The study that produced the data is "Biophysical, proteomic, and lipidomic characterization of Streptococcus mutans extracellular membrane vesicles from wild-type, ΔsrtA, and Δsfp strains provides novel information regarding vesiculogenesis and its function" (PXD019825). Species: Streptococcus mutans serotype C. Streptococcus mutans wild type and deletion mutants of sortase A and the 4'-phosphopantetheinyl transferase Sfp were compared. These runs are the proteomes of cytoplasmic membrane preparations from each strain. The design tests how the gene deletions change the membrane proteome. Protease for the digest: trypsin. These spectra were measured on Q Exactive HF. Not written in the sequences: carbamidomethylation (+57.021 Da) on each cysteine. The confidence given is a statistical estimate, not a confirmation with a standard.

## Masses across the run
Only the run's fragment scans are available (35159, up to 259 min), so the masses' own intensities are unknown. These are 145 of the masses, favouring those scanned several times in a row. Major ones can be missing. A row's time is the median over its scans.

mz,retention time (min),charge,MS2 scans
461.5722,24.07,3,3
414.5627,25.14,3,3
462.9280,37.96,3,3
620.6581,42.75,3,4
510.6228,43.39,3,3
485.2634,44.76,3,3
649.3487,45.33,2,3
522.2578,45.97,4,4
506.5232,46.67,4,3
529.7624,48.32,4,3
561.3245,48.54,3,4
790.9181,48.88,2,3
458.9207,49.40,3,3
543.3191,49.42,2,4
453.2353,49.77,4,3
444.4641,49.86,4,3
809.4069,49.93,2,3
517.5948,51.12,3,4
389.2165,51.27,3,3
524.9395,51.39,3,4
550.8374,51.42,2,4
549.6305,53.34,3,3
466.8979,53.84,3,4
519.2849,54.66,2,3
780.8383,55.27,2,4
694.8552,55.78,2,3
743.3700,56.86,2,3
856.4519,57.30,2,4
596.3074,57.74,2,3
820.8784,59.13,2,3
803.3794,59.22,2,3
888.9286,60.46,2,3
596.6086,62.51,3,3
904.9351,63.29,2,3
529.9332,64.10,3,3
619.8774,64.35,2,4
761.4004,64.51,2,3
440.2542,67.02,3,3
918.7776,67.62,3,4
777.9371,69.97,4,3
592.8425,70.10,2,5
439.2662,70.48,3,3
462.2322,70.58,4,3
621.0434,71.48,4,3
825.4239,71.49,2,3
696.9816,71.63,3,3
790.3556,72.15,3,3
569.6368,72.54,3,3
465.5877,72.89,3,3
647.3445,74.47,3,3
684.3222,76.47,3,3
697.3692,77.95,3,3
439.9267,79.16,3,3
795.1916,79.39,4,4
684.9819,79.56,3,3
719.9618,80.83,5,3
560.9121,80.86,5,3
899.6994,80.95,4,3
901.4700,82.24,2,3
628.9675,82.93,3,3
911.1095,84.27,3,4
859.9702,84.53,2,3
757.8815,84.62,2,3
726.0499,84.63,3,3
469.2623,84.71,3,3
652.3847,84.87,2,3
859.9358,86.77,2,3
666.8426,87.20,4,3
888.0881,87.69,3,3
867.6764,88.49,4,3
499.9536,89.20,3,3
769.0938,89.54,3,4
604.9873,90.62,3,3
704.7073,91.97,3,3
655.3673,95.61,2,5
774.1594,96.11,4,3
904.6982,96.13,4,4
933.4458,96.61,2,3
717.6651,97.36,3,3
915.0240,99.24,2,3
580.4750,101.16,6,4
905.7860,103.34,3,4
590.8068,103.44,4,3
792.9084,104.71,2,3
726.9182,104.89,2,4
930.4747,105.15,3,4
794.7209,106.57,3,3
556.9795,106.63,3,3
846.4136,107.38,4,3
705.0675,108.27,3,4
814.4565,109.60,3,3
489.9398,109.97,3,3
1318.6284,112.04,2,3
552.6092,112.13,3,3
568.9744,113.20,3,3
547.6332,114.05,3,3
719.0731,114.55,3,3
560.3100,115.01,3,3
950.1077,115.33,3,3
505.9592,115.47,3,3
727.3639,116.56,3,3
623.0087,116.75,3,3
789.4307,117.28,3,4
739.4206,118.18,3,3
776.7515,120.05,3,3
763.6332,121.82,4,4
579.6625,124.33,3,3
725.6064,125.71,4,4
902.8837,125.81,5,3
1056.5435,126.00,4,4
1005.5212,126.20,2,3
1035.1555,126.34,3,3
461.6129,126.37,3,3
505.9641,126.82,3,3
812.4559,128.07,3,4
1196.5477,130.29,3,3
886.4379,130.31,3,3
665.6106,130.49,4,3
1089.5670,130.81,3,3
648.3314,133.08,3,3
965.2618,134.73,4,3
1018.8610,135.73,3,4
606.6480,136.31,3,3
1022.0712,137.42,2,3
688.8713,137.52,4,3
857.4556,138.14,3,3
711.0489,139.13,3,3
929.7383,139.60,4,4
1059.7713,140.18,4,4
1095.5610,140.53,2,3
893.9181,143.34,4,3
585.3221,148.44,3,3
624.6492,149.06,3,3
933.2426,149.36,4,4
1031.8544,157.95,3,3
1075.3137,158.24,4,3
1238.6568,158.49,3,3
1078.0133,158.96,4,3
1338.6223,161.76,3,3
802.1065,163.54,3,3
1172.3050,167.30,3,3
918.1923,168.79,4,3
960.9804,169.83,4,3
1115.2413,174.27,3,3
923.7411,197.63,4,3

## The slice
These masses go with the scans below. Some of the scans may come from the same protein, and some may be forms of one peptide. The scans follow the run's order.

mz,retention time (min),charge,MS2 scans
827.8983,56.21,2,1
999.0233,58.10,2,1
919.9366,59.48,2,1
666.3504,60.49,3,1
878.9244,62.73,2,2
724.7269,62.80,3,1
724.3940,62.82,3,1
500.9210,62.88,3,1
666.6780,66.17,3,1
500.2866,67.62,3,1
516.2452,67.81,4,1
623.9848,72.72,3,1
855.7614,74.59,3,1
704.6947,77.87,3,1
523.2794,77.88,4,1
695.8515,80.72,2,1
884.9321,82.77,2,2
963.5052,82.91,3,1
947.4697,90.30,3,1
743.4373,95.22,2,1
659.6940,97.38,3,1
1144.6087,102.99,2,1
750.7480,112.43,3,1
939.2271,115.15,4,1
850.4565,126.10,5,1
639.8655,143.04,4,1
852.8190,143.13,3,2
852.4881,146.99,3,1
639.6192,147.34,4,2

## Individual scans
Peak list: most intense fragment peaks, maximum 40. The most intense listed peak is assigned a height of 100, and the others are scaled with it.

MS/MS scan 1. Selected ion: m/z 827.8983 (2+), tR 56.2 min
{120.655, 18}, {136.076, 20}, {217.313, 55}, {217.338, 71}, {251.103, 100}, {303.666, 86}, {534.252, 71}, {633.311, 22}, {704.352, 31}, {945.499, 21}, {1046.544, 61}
Call: DYSGSVTLQAVSENGK
Conf.: strong
From: YbbR-like domain-containing protein (SMU_1427c, Q8DTC5)
What each peak is:
m/z 534.252: y5
m/z 633.311: y6
m/z 704.352: y7
m/z 945.499: y9
m/z 1046.544: y10
m/z 251.103: a2
m/z 136.076: immonium Y

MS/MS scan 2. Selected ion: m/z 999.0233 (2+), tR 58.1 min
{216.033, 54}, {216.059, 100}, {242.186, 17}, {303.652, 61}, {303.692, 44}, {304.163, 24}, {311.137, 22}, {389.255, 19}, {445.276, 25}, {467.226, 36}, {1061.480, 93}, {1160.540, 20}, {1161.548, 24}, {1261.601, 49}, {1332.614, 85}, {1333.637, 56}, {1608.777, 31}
Call: IKFYIATVGNNSEDAQVK
Conf.: strong
From: Phosphoglucomutase (IGS65_002860, A0AAX1K4R5)
What each peak is:
m/z 445.276: y4
m/z 1061.480: y10
m/z 1160.540: y11
m/z 1261.601: y12
m/z 1332.614: y13
m/z 1608.777: y15
m/z 242.186: b2
m/z 389.255: b3
m/z 311.137: int(FY)
m/z 1161.548: y11+i

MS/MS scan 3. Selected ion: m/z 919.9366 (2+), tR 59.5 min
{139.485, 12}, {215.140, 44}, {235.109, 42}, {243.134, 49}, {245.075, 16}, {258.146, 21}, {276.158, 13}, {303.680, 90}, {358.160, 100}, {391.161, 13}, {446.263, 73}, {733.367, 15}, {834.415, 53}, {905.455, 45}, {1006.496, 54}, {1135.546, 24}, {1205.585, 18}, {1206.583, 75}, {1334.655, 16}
Call: LEDFQAQ(+0.98)TATTADGIEK
Conf.: very strong
From: Phosphoglucomutase (IGS65_002860, A0AAX1K4R5)
What each peak is:
m/z 276.158: y2
m/z 446.263: y4
m/z 733.367: y7
m/z 834.415: y8
m/z 905.455: y9
m/z 1006.496: y10
m/z 1135.546: y11
m/z 1206.583: y12
m/z 1334.655: y13
m/z 243.134: b2
m/z 358.160: b3
m/z 258.146: y2-H2O
m/z 215.140: a2
m/z 245.075: int(ED)
m/z 391.161: int(DFQ)

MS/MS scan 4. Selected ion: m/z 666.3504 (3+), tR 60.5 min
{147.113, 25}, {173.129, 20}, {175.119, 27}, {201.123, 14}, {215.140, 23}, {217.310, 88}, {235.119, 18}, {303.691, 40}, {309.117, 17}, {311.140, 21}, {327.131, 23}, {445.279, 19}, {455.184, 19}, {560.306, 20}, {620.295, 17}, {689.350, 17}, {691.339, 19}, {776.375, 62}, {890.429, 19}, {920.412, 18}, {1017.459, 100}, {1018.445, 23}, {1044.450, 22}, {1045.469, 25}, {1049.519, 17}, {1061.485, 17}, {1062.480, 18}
Call: IKFYIATVGNNSEDAQVK
Conf.: strong
From: Phosphoglucomutase (IGS65_002860, A0AAX1K4R5)
What each peak is:
m/z 147.113: y1
m/z 445.279: y4
m/z 560.306: y5
m/z 689.350: y6
m/z 776.375: y7
m/z 890.429: y8
m/z 1061.485: y10
m/z 1044.450: y10-NH3
m/z 1062.480: y10+i

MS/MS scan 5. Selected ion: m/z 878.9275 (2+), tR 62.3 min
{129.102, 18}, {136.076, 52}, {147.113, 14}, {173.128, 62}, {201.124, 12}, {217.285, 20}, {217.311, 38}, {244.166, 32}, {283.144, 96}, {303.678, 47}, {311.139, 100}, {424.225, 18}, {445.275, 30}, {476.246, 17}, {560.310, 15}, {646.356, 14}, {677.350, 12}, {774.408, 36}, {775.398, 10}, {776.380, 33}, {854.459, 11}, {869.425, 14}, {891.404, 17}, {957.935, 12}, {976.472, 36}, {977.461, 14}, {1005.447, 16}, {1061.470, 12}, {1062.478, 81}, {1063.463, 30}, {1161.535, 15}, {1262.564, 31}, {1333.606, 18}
Against scan 4, this peptide measures about 240.19 Da lighter. The peaks in common include scan 4's y1, y4, y5 and y7.
Call: FYIATVGNN(+0.98)SEDAQVK
Conf.: strong
From: Phosphoglucomutase (IGS65_002860, A0AAX1K4R5)
What each peak is:
m/z 147.113: y1
m/z 445.275: y4
m/z 560.310: y5
m/z 776.380: y7
m/z 891.404: y8
m/z 1005.447: y9
m/z 1062.478: y10
m/z 1161.535: y11
m/z 1262.564: y12
m/z 1333.606: y13
m/z 311.139: b2
m/z 424.225: b3
m/z 129.102: y1-H2O
m/z 283.144: a2
m/z 173.128: int(TV-CO)
m/z 201.124: int(TV)
m/z 136.076: immonium Y

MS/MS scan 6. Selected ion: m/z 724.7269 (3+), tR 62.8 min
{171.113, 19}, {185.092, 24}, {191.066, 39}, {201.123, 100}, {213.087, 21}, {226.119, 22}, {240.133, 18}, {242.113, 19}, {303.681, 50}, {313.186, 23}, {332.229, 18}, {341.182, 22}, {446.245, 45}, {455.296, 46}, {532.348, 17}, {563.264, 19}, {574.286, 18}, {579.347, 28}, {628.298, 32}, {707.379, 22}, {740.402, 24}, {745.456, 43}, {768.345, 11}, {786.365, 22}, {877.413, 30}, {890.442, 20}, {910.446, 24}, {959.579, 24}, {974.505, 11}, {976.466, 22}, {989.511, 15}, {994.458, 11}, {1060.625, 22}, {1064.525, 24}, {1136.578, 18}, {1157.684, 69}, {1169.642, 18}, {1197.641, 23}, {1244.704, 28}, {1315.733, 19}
Call: DLPSGVSAEASPTTINVTVGKK via the M+1 peak
Conf.: strong
From: YbbR-like domain-containing protein (SMU_1427c, Q8DTC5)
What each peak is:
m/z 332.229: y3
m/z 532.348: y5
m/z 745.456: y7
m/z 959.579: y9
m/z 1060.625: y10
m/z 1157.684: y11
m/z 579.347: y11^2
m/z 1244.704: y12
m/z 1315.733: y13
m/z 201.123: a2
m/z 242.113: int(PSG)
m/z 341.182: int(PSGV)

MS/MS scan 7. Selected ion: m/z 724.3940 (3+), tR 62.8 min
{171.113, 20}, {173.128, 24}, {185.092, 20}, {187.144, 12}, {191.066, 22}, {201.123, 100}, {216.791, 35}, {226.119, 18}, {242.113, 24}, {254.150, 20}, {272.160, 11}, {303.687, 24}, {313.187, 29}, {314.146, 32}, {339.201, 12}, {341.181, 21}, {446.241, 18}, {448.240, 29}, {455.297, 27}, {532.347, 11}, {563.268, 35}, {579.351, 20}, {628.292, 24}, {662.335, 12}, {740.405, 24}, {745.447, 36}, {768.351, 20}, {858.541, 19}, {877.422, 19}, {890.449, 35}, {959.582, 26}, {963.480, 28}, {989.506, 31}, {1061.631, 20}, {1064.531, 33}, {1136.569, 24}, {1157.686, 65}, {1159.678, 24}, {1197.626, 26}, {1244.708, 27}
Call: DLPSGVSAEASPTTINVTVGKK
Conf.: strong
From: YbbR-like domain-containing protein (SMU_1427c, Q8DTC5)
What each peak is:
m/z 532.347: y5
m/z 745.447: y7
m/z 858.541: y8
m/z 959.582: y9
m/z 1157.686: y11
m/z 579.351: y11^2
m/z 1244.708: y12
m/z 201.123: a2
m/z 242.113: int(PSG)
m/z 341.181: int(PSGV)

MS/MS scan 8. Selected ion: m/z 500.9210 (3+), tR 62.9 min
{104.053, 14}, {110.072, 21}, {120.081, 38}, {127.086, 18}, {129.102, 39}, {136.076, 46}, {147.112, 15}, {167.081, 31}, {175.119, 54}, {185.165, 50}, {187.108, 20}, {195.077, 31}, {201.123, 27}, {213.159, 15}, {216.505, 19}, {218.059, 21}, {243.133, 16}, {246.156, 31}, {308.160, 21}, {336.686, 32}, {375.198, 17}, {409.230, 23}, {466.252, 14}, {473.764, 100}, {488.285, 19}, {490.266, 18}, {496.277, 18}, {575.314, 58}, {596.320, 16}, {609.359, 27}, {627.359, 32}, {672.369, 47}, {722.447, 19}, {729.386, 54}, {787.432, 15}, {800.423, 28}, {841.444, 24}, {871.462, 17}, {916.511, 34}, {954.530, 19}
Call: GCLEGLAAGPSLEAR
Conf.: very strong
From: Fructokinase (scrK, Q07211)
What each peak is:
m/z 175.119: y1
m/z 246.156: y2
m/z 375.198: y3
m/z 488.285: y4
m/z 575.314: y5
m/z 672.369: y6
m/z 336.686: y6^2
m/z 729.386: y7
m/z 800.423: y8
m/z 871.462: y9
m/z 218.059: b2

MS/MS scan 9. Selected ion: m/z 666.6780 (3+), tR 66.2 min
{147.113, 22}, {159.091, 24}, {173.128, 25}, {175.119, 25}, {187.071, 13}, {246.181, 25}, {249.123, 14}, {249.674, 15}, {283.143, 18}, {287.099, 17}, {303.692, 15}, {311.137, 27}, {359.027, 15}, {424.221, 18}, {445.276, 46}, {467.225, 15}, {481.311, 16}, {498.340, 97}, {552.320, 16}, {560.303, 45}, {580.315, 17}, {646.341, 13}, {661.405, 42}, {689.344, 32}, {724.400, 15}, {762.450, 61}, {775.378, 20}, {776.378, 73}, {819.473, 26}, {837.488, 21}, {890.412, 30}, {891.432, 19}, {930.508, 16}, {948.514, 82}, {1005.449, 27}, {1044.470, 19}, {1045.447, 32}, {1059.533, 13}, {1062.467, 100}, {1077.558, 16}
Against scan 4, the neutral mass is about 0.98 Da heavier. The peaks in common include that scan's y1, y4, y5, y6, y7 and y8. Moved by the same mass: that scan's y10 to 1062.467.
Call: IKFYIATVGN(+0.98)NSEDAQVK
Conf.: moderate
Runners-up: IKFYIATVGNN(+0.98)SEDAQVK [very weak]
Localization is not certain.
From: Phosphoglucomutase (IGS65_002860, A0AAX1K4R5)
What each peak is under the best match:
m/z 147.113: y1
m/z 246.181: y2
m/z 445.276: y4
m/z 560.303: y5
m/z 689.344: y6
m/z 776.378: y7
m/z 890.412: y8
m/z 1005.449: y9
m/z 1062.467: y10
m/z 552.320: b4
m/z 837.488: b7
m/z 1045.447: y10-NH3
m/z 819.473: b7-H2O
m/z 646.341: b12-H2O^2
m/z 187.071: int(DA)
m/z 283.143: int(FY-CO)
m/z 287.099: int(GN(+0.98)N)
m/z 311.137: int(FY)
m/z 424.221: int(FYI)

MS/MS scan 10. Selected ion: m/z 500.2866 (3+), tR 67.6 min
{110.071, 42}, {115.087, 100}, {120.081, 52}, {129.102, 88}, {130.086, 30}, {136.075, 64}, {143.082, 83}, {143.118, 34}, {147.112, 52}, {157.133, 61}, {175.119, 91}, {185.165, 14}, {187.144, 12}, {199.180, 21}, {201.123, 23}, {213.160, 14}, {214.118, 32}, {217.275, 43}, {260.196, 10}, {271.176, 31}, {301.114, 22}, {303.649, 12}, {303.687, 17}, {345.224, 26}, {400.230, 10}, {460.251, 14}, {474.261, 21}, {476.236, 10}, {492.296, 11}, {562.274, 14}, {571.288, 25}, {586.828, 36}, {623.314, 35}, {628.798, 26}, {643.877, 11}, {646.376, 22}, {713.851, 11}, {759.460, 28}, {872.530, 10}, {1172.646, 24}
Call: AAAIGDQLIEKLEK
Conf.: very strong
From: DUF59 domain-containing protein (IGS65_007440, A0AAX1K4Y2)
What each peak is:
m/z 147.112: y1
m/z 646.376: y5
m/z 759.460: y6
m/z 1172.646: y10
m/z 586.828: y10^2
m/z 143.082: b2
m/z 214.118: b3
m/z 129.102: y1-H2O
m/z 130.086: y1-NH3
m/z 492.296: y8-NH3^2
m/z 115.087: a2
m/z 301.114: int(GDQ)

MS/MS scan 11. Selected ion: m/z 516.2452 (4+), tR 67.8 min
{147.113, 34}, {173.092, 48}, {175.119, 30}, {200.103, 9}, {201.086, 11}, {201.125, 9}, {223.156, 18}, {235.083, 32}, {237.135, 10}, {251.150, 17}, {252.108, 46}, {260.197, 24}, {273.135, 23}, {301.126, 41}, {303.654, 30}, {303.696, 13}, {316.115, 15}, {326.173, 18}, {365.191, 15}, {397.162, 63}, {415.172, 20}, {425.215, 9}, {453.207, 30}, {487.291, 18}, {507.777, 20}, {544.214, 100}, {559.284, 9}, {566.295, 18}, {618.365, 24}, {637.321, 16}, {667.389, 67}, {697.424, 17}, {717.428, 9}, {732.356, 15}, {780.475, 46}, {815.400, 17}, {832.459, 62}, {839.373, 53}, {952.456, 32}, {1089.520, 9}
Call: none found

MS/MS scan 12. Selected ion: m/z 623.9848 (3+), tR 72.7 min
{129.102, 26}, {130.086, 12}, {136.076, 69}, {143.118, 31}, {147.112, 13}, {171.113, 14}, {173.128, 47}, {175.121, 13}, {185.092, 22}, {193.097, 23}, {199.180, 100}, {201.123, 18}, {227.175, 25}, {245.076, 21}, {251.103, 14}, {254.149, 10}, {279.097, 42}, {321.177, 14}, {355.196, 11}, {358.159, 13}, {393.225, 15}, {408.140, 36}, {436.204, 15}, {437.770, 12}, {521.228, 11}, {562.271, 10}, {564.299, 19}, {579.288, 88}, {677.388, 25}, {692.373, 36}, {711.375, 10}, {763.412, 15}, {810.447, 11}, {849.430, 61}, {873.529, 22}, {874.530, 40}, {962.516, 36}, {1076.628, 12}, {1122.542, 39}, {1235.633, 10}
Call: IIYDELCLGDIKDSSK via the M+1 peak
Conf.: very strong
From: Amino acid recemase (SMU_54, Q8DWJ1)
What each peak is:
m/z 147.112: y1
m/z 321.177: y3
m/z 436.204: y4
m/z 564.299: y5
m/z 677.388: y6
m/z 849.430: y8
m/z 962.516: y9
m/z 1122.542: y10
m/z 1235.633: y11
m/z 227.175: b2
m/z 129.102: y1-H2O
m/z 130.086: y1-NH3
m/z 199.180: a2
m/z 143.118: int(LG-CO)
m/z 171.113: int(LG)
m/z 245.076: int(DE)
m/z 251.103: int(YD-CO)
m/z 279.097: int(YD)
m/z 358.159: int(DEL)
m/z 408.140: int(YDE)
m/z 136.076: immonium Y

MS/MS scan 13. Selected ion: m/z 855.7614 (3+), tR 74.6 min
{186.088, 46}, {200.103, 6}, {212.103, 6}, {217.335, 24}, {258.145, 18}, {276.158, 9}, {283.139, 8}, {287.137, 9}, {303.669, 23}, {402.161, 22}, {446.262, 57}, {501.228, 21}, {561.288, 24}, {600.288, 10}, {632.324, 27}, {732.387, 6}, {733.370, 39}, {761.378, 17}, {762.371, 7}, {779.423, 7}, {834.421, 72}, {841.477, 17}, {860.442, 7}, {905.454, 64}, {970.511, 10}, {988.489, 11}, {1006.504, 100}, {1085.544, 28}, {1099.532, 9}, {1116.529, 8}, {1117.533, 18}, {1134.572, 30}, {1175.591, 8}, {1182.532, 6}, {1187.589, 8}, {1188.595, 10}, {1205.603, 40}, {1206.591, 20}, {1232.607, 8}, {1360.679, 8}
Relative to scan 3, this peptide measures about 726.40 Da heavier. The peaks in common include that scan's y2, y4, y7, y8, y9 and y10.
Call: NATDVVKLEDFQAQTATTADGIEK
Conf.: very strong
From: Phosphoglucomutase (IGS65_002860, A0AAX1K4R5)
What each peak is:
m/z 276.158: y2
m/z 446.262: y4
m/z 561.288: y5
m/z 632.324: y6
m/z 733.370: y7
m/z 834.421: y8
m/z 905.454: y9
m/z 1006.504: y10
m/z 1134.572: y11
m/z 1205.603: y12
m/z 186.088: b2
m/z 287.137: b3
m/z 402.161: b4
m/z 501.228: b5
m/z 600.288: b6
m/z 841.477: b8
m/z 970.511: b9
m/z 1085.544: b10
m/z 1232.607: b11
m/z 1360.679: b12
m/z 258.145: y2-H2O
m/z 988.489: y10-H2O
m/z 1117.533: y11-NH3
m/z 1187.589: y12-H2O
m/z 200.103: int(QA)
m/z 1188.595: y12-H2O+i

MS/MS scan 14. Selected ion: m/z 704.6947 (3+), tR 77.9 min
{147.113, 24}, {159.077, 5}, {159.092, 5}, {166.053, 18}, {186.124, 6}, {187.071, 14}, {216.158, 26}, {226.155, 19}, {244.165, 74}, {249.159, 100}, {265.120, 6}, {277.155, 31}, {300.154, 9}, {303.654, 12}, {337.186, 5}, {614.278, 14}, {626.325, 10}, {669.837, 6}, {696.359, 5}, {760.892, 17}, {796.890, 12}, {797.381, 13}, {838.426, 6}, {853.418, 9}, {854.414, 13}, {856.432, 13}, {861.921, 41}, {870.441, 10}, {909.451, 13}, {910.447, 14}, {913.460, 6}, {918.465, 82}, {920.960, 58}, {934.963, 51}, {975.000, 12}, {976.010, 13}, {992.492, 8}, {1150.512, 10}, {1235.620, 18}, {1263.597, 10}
Call: YILSDASWIAVRPSGTEPK plus a sodium ion in place of a proton (+21.982 Da), site not determined
Conf.: weak
From: Phosphoglucomutase (IGS65_002860, A0AAX1K4R5), if the peptide is right
What each peak is:
m/z 147.113: y1
m/z 244.165: y2
m/z 861.921: y16^2
m/z 918.465: y17^2
m/z 975.000: y18^2
m/z 277.155: b2
m/z 614.278: b5
m/z 870.441: b16^2
m/z 934.963: b17^2
m/z 226.155: y2-H2O
m/z 853.418: y16-NH3^2
m/z 909.451: y17-H2O^2
m/z 249.159: a2
m/z 159.077: int(AS)
m/z 159.092: immonium W

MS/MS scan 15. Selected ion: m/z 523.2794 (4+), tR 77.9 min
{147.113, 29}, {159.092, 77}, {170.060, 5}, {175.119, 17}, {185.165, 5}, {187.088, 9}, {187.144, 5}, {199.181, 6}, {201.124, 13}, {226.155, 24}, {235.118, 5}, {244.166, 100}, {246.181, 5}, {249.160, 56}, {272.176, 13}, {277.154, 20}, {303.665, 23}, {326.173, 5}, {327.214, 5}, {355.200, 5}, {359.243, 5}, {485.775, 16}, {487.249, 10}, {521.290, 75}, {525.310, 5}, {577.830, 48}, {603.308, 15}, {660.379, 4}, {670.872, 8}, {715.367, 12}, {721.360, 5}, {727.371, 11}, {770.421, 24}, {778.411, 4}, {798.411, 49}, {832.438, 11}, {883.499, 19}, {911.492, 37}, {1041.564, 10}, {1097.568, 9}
Call: YILSDASWIAVRPSGTEPK
Conf.: strong
From: Phosphoglucomutase (IGS65_002860, A0AAX1K4R5)
What each peak is:
m/z 147.113: y1
m/z 244.166: y2
m/z 715.367: y7
m/z 485.775: y9^2
m/z 1041.564: y10
m/z 521.290: y10^2
m/z 577.830: y11^2
m/z 670.872: y12^2
m/z 277.154: b2
m/z 226.155: y2-H2O
m/z 355.200: y3-H2O
m/z 798.411: y15-H2O^2
m/z 249.160: a2
m/z 201.124: int(LS)
m/z 327.214: int(AVR)
m/z 159.092: immonium W

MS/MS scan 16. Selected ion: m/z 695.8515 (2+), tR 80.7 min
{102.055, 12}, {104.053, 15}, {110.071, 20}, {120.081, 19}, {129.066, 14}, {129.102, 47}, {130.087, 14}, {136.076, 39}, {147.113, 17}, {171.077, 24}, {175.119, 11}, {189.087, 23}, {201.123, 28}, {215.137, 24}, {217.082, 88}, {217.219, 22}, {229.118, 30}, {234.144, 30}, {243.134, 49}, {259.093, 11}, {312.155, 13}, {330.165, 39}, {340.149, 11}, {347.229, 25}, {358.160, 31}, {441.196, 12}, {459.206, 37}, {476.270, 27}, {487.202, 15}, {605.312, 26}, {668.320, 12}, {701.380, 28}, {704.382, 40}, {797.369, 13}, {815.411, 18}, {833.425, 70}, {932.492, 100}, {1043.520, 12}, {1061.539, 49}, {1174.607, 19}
Call: TDLEVEVEELSK
Conf.: very strong
From: YbbR-like domain-containing protein (SMU_1427c, Q8DTC5)
What each peak is:
m/z 147.113: y1
m/z 234.144: y2
m/z 347.229: y3
m/z 476.270: y4
m/z 605.312: y5
m/z 704.382: y6
m/z 833.425: y7
m/z 932.492: y8
m/z 1061.539: y9
m/z 217.082: b2
m/z 330.165: b3
m/z 459.206: b4
m/z 129.102: y1-H2O
m/z 130.087: y1-NH3
m/z 815.411: y7-H2O
m/z 1043.520: y9-H2O
m/z 312.155: b3-H2O
m/z 441.196: b4-H2O
m/z 189.087: a2
m/z 201.123: int(LS)
m/z 215.137: int(LE-CO)
m/z 229.118: int(DL)
m/z 243.134: int(LE)
m/z 259.093: int(EE)
m/z 340.149: int(DLE-H2O)
m/z 358.160: int(DLE)
m/z 487.202: int(EVEE)
m/z 102.055: immonium E

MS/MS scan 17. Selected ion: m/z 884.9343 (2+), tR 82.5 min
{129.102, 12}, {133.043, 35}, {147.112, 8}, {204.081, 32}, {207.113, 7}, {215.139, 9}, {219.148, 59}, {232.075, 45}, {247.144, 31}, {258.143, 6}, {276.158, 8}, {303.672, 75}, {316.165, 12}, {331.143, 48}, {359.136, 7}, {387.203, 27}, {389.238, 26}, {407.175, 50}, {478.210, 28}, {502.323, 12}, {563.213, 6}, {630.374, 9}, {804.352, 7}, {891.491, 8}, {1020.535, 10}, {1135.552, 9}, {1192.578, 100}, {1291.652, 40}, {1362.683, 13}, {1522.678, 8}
Call: FVCAVGDENFQILEK
Conf.: very strong
From: Fructokinase (scrK, Q07211)
What each peak is:
m/z 147.112: y1
m/z 276.158: y2
m/z 389.238: y3
m/z 502.323: y4
m/z 630.374: y5
m/z 891.491: y7
m/z 1020.535: y8
m/z 1135.552: y9
m/z 1192.578: y10
m/z 1291.652: y11
m/z 1362.683: y12
m/z 247.144: b2
m/z 407.175: b3
m/z 478.210: b4
m/z 129.102: y1-H2O
m/z 258.143: y2-H2O
m/z 219.148: a2
m/z 204.081: int(CA-CO)
m/z 232.075: int(CA)
m/z 331.143: int(VCA)
m/z 133.043: immonium C(cam)

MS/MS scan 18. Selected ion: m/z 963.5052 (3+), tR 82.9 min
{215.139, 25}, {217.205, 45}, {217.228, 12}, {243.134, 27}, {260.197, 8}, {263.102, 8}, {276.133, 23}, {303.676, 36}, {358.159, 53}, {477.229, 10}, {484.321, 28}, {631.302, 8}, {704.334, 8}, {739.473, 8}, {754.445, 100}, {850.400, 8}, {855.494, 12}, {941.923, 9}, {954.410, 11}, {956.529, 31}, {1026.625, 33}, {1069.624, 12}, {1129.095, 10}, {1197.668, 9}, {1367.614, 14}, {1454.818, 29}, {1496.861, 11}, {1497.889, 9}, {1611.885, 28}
Call: LEDFQAQTATTADGIEKLTTPPSNVLK
Conf.: strong
From: Phosphoglucomutase (IGS65_002860, A0AAX1K4R5)
What each peak is:
m/z 260.197: y2
m/z 754.445: y7
m/z 855.494: y8
m/z 956.529: y9
m/z 1069.624: y10
m/z 1496.861: y14
m/z 1611.885: y15
m/z 243.134: b2
m/z 358.159: b3
m/z 704.334: b6
m/z 215.139: a2
m/z 263.102: int(DF)
m/z 276.133: int(FQ)

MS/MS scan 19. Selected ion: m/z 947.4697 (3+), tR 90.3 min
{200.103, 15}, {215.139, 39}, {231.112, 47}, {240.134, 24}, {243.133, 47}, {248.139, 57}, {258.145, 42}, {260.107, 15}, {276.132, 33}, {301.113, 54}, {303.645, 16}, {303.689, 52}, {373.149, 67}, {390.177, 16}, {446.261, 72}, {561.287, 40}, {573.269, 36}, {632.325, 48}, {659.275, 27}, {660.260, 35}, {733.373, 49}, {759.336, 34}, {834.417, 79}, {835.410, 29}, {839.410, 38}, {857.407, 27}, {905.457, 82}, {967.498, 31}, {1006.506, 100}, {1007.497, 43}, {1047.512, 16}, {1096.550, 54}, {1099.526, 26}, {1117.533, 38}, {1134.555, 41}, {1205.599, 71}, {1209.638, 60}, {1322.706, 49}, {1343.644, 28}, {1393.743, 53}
Compared with scan 13, the neutral mass is about 275.12 Da heavier. The peaks in common include that scan's y5, y6, y7, y8, y9, y10, y11 and y12.
Call: QFNATDVVKLEDFQAQTATTADGIEK
Conf.: strong
From: Phosphoglucomutase (IGS65_002860, A0AAX1K4R5)
What each peak is:
m/z 446.261: y4
m/z 561.287: y5
m/z 632.325: y6
m/z 733.373: y7
m/z 834.417: y8
m/z 905.457: y9
m/z 1006.506: y10
m/z 1134.555: y11
m/z 1205.599: y12
m/z 276.132: b2
m/z 390.177: b3
m/z 258.145: y2-H2O
m/z 1117.533: y11-NH3
m/z 373.149: b3-NH3
m/z 659.275: b6-H2O
m/z 660.260: b6-NH3
m/z 759.336: b7-NH3
m/z 857.407: b8-H2O
m/z 1343.644: b12-NH3
m/z 248.139: a2
m/z 200.103: int(QA)
m/z 215.139: int(LE-CO)
m/z 243.133: int(LE)

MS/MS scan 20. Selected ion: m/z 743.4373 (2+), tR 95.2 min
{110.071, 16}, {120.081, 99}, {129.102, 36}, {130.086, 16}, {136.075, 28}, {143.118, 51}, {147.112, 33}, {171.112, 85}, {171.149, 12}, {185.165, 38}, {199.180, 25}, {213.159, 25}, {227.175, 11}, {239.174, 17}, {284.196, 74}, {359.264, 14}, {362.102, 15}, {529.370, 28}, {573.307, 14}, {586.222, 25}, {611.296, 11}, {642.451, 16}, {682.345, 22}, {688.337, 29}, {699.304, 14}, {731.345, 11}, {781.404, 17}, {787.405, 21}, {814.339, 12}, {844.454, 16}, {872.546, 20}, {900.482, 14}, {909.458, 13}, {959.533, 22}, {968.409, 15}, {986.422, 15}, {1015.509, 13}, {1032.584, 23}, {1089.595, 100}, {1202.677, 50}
Call: AVILGCTEIGLLVK
Conf.: very strong
From: a variant or close relative of Amino acid recemase (SMU_54, Q8DWJ1)
What each peak is:
m/z 147.112: y1
m/z 359.264: y3
m/z 529.370: y5
m/z 642.451: y6
m/z 872.546: y8
m/z 1089.595: y10
m/z 1202.677: y11
m/z 171.112: b2
m/z 284.196: b3
m/z 129.102: y1-H2O
m/z 130.086: y1-NH3
m/z 143.118: a2
m/z 185.165: int(VI-CO)
m/z 199.180: int(IL-CO)
m/z 213.159: int(VI)
m/z 227.175: int(IL)

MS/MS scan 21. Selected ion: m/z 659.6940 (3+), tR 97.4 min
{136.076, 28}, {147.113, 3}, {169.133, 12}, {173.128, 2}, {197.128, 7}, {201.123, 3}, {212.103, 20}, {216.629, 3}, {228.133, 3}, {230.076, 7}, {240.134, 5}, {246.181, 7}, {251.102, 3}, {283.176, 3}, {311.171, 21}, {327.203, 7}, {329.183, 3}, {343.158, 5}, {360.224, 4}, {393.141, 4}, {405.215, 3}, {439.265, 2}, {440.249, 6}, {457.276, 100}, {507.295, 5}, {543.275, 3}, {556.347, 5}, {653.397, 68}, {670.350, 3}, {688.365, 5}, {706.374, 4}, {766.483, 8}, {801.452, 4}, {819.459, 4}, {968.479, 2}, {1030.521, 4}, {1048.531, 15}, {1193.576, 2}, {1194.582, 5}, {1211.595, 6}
Call: EKFTSLLNDYLPVPNVK
Conf.: very strong
From: a variant or close relative of Fructokinase (scrK, Q07211)
What each peak is:
m/z 147.113: y1
m/z 246.181: y2
m/z 360.224: y3
m/z 457.276: y4
m/z 556.347: y5
m/z 653.397: y6
m/z 327.203: y6^2
m/z 766.483: y7
m/z 405.215: b3
m/z 706.374: b6
m/z 819.459: b7
m/z 1048.531: b9
m/z 1211.595: b10
m/z 439.265: y4-H2O
m/z 440.249: y4-NH3
m/z 240.134: b2-H2O
m/z 688.365: b6-H2O
m/z 801.452: b7-H2O
m/z 1030.521: b9-H2O
m/z 1193.576: b10-H2O
m/z 169.133: int(PV-CO)
m/z 173.128: int(SL-CO)
m/z 197.128: int(PV)
m/z 201.123: int(SL)
m/z 212.103: int(PN)
m/z 228.133: int(LN)
m/z 230.076: int(ND)
m/z 311.171: int(VPN)
m/z 393.141: int(NDY)
m/z 507.295: int(PVPNV)
m/z 136.076: immonium Y

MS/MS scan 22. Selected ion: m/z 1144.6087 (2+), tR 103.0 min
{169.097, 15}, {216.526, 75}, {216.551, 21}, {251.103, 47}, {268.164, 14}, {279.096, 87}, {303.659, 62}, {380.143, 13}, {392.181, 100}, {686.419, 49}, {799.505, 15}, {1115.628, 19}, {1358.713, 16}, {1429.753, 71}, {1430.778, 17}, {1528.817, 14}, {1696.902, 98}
Call: DYIVTPAVAENGSATLGNLALAK
Conf.: strong
From: Fructokinase (scrK, Q07211)
What each peak is:
m/z 686.419: y7
m/z 799.505: y8
m/z 1115.628: y12
m/z 1358.713: y14
m/z 1429.753: y15
m/z 1528.817: y16
m/z 1696.902: y18
m/z 279.096: b2
m/z 392.181: b3
m/z 251.103: a2
m/z 169.097: int(PA)
m/z 268.164: int(PAV)

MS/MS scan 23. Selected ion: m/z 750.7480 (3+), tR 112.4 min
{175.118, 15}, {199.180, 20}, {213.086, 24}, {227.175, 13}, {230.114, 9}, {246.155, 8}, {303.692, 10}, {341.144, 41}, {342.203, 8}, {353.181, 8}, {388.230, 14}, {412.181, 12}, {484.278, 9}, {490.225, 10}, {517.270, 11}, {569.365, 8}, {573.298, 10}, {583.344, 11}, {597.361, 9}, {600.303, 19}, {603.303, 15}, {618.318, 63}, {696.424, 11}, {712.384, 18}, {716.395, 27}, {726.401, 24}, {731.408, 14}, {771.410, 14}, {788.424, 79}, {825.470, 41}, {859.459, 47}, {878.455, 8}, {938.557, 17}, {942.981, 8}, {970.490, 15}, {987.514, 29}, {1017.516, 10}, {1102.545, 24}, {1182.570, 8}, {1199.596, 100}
Call: LLEAGLEVLIPDQAGITEVNR
Conf.: very strong
From: Amino acid recemase (SMU_54, Q8DWJ1)
What each peak is:
m/z 175.118: y1
m/z 388.230: y3
m/z 517.270: y4
m/z 618.318: y5
m/z 731.408: y6
m/z 788.424: y7
m/z 859.459: y8
m/z 987.514: y9
m/z 1102.545: y10
m/z 1199.596: y11
m/z 600.303: y11^2
m/z 227.175: b2
m/z 484.278: b5
m/z 597.361: b6
m/z 726.401: b7
m/z 825.470: b8
m/z 938.557: b9
m/z 970.490: y9-NH3
m/z 1182.570: y11-NH3
m/z 199.180: a2
m/z 569.365: a6
m/z 213.086: int(PD)
m/z 341.144: int(PDQ)
m/z 342.203: int(LEV)
m/z 412.181: int(PDQA)

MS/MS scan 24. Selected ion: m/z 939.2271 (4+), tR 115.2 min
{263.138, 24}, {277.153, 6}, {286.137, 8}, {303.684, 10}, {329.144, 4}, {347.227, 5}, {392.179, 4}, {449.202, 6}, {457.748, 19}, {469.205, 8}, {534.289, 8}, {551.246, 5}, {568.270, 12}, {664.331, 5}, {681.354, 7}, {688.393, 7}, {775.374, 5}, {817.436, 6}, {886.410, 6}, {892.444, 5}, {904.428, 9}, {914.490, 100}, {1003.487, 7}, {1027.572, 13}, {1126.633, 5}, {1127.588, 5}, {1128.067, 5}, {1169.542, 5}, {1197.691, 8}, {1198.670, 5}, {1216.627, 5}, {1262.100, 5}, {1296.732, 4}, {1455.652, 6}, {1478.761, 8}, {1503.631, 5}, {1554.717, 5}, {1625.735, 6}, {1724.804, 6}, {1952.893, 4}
Call: ISTSASEVEVTSDESTIEQIDHVVAVLPENQVLSK
Conf.: strong
From: YbbR-like domain-containing protein (SMU_1427c, Q8DTC5)
What each peak is:
m/z 347.227: y3
m/z 688.393: y6
m/z 817.436: y7
m/z 914.490: y8
m/z 457.748: y8^2
m/z 1027.572: y9
m/z 1126.633: y10
m/z 1197.691: y11
m/z 1296.732: y12
m/z 775.374: b8
m/z 904.428: b9
m/z 1003.487: b10
m/z 886.410: b9-H2O
m/z 568.270: int(PENQV)
m/z 681.354: int(PENQVL)

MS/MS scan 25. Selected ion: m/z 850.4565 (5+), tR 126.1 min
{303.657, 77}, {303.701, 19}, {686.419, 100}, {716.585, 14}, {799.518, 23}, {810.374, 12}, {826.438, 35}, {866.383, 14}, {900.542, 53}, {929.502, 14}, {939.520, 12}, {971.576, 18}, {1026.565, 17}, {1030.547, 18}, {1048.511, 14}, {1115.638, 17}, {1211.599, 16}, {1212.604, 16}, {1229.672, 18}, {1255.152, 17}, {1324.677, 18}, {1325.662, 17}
Call: EKFTSLLNDYLPVPDVKDYIVTPAVAENGSATLGNLALAK via the M+1 peak
Conf.: weak
Runners-up: EKFTSLLNDYLPVPDVKDYIVTPAVAEN(+0.98)GSATLGNLALAK [very weak]
Deamidation and a 13C precursor both add about 1 Da.
From: Fructokinase (scrK, Q07211), if the peptide is right
What each peak is under the best match:
m/z 686.419: y7
m/z 799.518: y8
m/z 900.542: y9
m/z 971.576: y10
m/z 1115.638: y12
m/z 1229.672: y13
m/z 1048.511: b9
m/z 1211.599: b10
m/z 1324.677: b11
m/z 1212.604: b10+i

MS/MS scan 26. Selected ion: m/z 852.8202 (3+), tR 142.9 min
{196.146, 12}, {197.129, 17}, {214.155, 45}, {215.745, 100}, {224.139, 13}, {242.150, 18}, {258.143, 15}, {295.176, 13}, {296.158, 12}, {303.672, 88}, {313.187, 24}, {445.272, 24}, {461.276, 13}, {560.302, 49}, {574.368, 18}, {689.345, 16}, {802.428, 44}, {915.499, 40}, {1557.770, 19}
Call: QIAIPILHIAQATAEALLEN(+0.98)GIQK
Conf.: weak
Runners-up: QIAIPILHIAQATAEAILEN(+0.98)GIQK [weak]
Mass alone cannot separate the I and L versions.
From: Amino acid recemase (SMU_54, Q8DWJ1)
What each peak is under the best match:
m/z 445.272: y4
m/z 560.302: y5
m/z 689.345: y6
m/z 802.428: y7
m/z 915.499: y8
m/z 242.150: b2
m/z 313.187: b3
m/z 258.143: y2-NH3
m/z 224.139: b2-H2O
m/z 295.176: b3-H2O
m/z 296.158: b3-NH3
m/z 214.155: a2
m/z 574.368: int(PILHI)

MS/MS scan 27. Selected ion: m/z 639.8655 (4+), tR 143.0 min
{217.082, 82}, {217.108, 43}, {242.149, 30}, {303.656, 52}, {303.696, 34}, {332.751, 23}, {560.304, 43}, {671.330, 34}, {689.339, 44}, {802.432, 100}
Call: QIAIPILHIAQATAEALLEN(+0.98)GIQK
Conf.: very weak
Runners-up: QIAIPILHIAQATAEAILEN(+0.98)GIQK [very weak]
Mass alone cannot separate the I and L versions.
From: Amino acid recemase (SMU_54, Q8DWJ1), if the peptide is right
What each peak is under the best match:
m/z 560.304: y5
m/z 689.339: y6
m/z 802.432: y7
m/z 242.149: b2
m/z 671.330: y6-H2O

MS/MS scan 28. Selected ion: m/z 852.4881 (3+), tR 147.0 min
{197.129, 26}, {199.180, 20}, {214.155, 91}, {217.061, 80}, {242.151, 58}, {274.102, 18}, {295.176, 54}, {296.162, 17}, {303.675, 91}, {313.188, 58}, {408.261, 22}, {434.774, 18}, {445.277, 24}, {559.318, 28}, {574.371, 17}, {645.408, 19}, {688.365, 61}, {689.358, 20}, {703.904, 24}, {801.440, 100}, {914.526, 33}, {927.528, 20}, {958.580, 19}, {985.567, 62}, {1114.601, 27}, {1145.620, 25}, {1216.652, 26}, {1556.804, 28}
Call: QIAIPILHIAQATAEALLENGIQK
Conf.: weak
Runners-up: QIAIPILHIAQATAEAILENGIQK [weak]
Mass alone cannot separate the I and L versions.
From: Amino acid recemase (SMU_54, Q8DWJ1)
What each peak is under the best match:
m/z 445.277: y4
m/z 559.318: y5
m/z 688.365: y6
m/z 801.440: y7
m/z 914.526: y8
m/z 985.567: y9
m/z 1114.601: y10
m/z 1556.804: y15
m/z 242.151: b2
m/z 313.188: b3
m/z 295.176: b3-H2O
m/z 296.162: b3-NH3
m/z 408.261: b4-H2O
m/z 434.774: b8-H2O^2
m/z 214.155: a2
m/z 574.371: int(PILHI)
m/z 645.408: int(PILHIA)

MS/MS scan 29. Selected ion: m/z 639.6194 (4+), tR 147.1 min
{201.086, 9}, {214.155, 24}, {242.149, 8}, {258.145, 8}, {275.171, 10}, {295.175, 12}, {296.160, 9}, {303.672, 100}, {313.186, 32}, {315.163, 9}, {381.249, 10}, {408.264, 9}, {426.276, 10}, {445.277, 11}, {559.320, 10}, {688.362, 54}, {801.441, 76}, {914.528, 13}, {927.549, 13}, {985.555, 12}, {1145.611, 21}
Call: QIAIPILHIAQATAEALLENGIQK
Conf.: weak
Runners-up: QIAIPILHIAQATAEAILENGIQK [weak]
Mass alone cannot separate the I and L versions.
From: Amino acid recemase (SMU_54, Q8DWJ1)
What each peak is under the best match:
m/z 275.171: y2
m/z 445.277: y4
m/z 559.320: y5
m/z 688.362: y6
m/z 801.441: y7
m/z 914.528: y8
m/z 985.555: y9
m/z 242.149: b2
m/z 313.186: b3
m/z 258.145: y2-NH3
m/z 295.175: b3-H2O
m/z 296.160: b3-NH3
m/z 408.264: b4-H2O
m/z 214.155: a2
m/z 201.086: int(AE)

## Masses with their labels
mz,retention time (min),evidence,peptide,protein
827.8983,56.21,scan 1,DYSGSVTLQAVSENGK,YbbR-like domain-containing protein (Q8DTC5)
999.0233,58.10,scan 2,IKFYIATVGNNSEDAQVK,Phosphoglucomutase (A0AAX1K4R5)
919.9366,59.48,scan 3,LEDFQAQ(+0.98)TATTADGIEK,Phosphoglucomutase (A0AAX1K4R5)
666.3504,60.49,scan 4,IKFYIATVGNNSEDAQVK,Phosphoglucomutase (A0AAX1K4R5)
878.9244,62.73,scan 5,FYIATVGNN(+0.98)SEDAQVK,Phosphoglucomutase (A0AAX1K4R5)
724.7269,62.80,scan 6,DLPSGVSAEASPTTINVTVGKK via the M+1 peak,YbbR-like domain-containing protein (Q8DTC5)
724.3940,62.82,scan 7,DLPSGVSAEASPTTINVTVGKK,YbbR-like domain-containing protein (Q8DTC5)
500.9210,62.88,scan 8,GCLEGLAAGPSLEAR,scrK
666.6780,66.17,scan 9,IKFYIATVGN(+0.98)NSEDAQVK (site uncertain),Phosphoglucomutase (A0AAX1K4R5)
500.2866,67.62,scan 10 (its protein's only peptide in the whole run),AAAIGDQLIEKLEK,DUF59 domain-containing protein (A0AAX1K4Y2) (rests on one peptide)
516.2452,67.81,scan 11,not assigned,-
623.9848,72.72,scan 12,IIYDELCLGDIKDSSK via the M+1 peak,Amino acid recemase (Q8DWJ1)
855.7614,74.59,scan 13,NATDVVKLEDFQAQTATTADGIEK,Phosphoglucomutase (A0AAX1K4R5)
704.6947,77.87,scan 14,"YILSDASWIAVRPSGTEPK and a sodium ion in place of a proton (+21.982 Da), position not fixed by the fragments (only a guess)","Phosphoglucomutase (A0AAX1K4R5), if the peptide is right"
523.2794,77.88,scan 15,YILSDASWIAVRPSGTEPK,Phosphoglucomutase (A0AAX1K4R5)
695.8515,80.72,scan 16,TDLEVEVEELSK,YbbR-like domain-containing protein (Q8DTC5)
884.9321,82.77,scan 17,FVCAVGDENFQILEK,scrK
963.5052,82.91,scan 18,LEDFQAQTATTADGIEKLTTPPSNVLK,Phosphoglucomutase (A0AAX1K4R5)
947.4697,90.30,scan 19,QFNATDVVKLEDFQAQTATTADGIEK,Phosphoglucomutase (A0AAX1K4R5)
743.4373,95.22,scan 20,AVILGCTEIGLLVK,a variant or close relative of Amino acid recemase (Q8DWJ1)
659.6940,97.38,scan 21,EKFTSLLNDYLPVPNVK,a variant or close relative of scrK
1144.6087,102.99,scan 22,DYIVTPAVAENGSATLGNLALAK,scrK
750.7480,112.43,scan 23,LLEAGLEVLIPDQAGITEVNR,Amino acid recemase (Q8DWJ1)
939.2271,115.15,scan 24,ISTSASEVEVTSDESTIEQIDHVVAVLPENQVLSK,YbbR-like domain-containing protein (Q8DTC5)
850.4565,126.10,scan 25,EKFTSLLNDYLPVPDVKDYIVTPAVAENGSATLGNLALAK via the M+1 peak (uncertain),"scrK, if the peptide is right"
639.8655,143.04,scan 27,QIAIPILHIAQATAEALLEN(+0.98)GIQK (only a guess),"Amino acid recemase (Q8DWJ1), if the peptide is right"
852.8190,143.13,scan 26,QIAIPILHIAQATAEALLEN(+0.98)GIQK (I or L uncertain),Amino acid recemase (Q8DWJ1)
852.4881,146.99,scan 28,QIAIPILHIAQATAEALLENGIQK (I or L uncertain),Amino acid recemase (Q8DWJ1)
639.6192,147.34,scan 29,QIAIPILHIAQATAEALLENGIQK (I or L uncertain),Amino acid recemase (Q8DWJ1)

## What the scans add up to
- Scans 1, 6, 7, 16 and 24: 4 peptides of YbbR-like domain-containing protein (SMU_1427c, Q8DTC5). These scans cover residues 117-138, 163-213 and 224-235 of its 318 residues.
- Scans 2, 3, 4, 5, 9, 13, 15, 18 and 19: 7 peptides of Phosphoglucomutase (IGS65_002860, A0AAX1K4R5). These scans cover residues 486-558 of its 571 residues. Scan 14 may belong here too.
- Scans 8, 17, 21 and 22: 4 peptides of Fructokinase (scrK, Q07211) or of its close relatives. Scan 25 may belong here too.
- Scans 12, 20, 23, 26, 28 and 29: 4 peptides of Amino acid recemase (SMU_54, Q8DWJ1) or of its close relatives. Scan 27 may belong here too.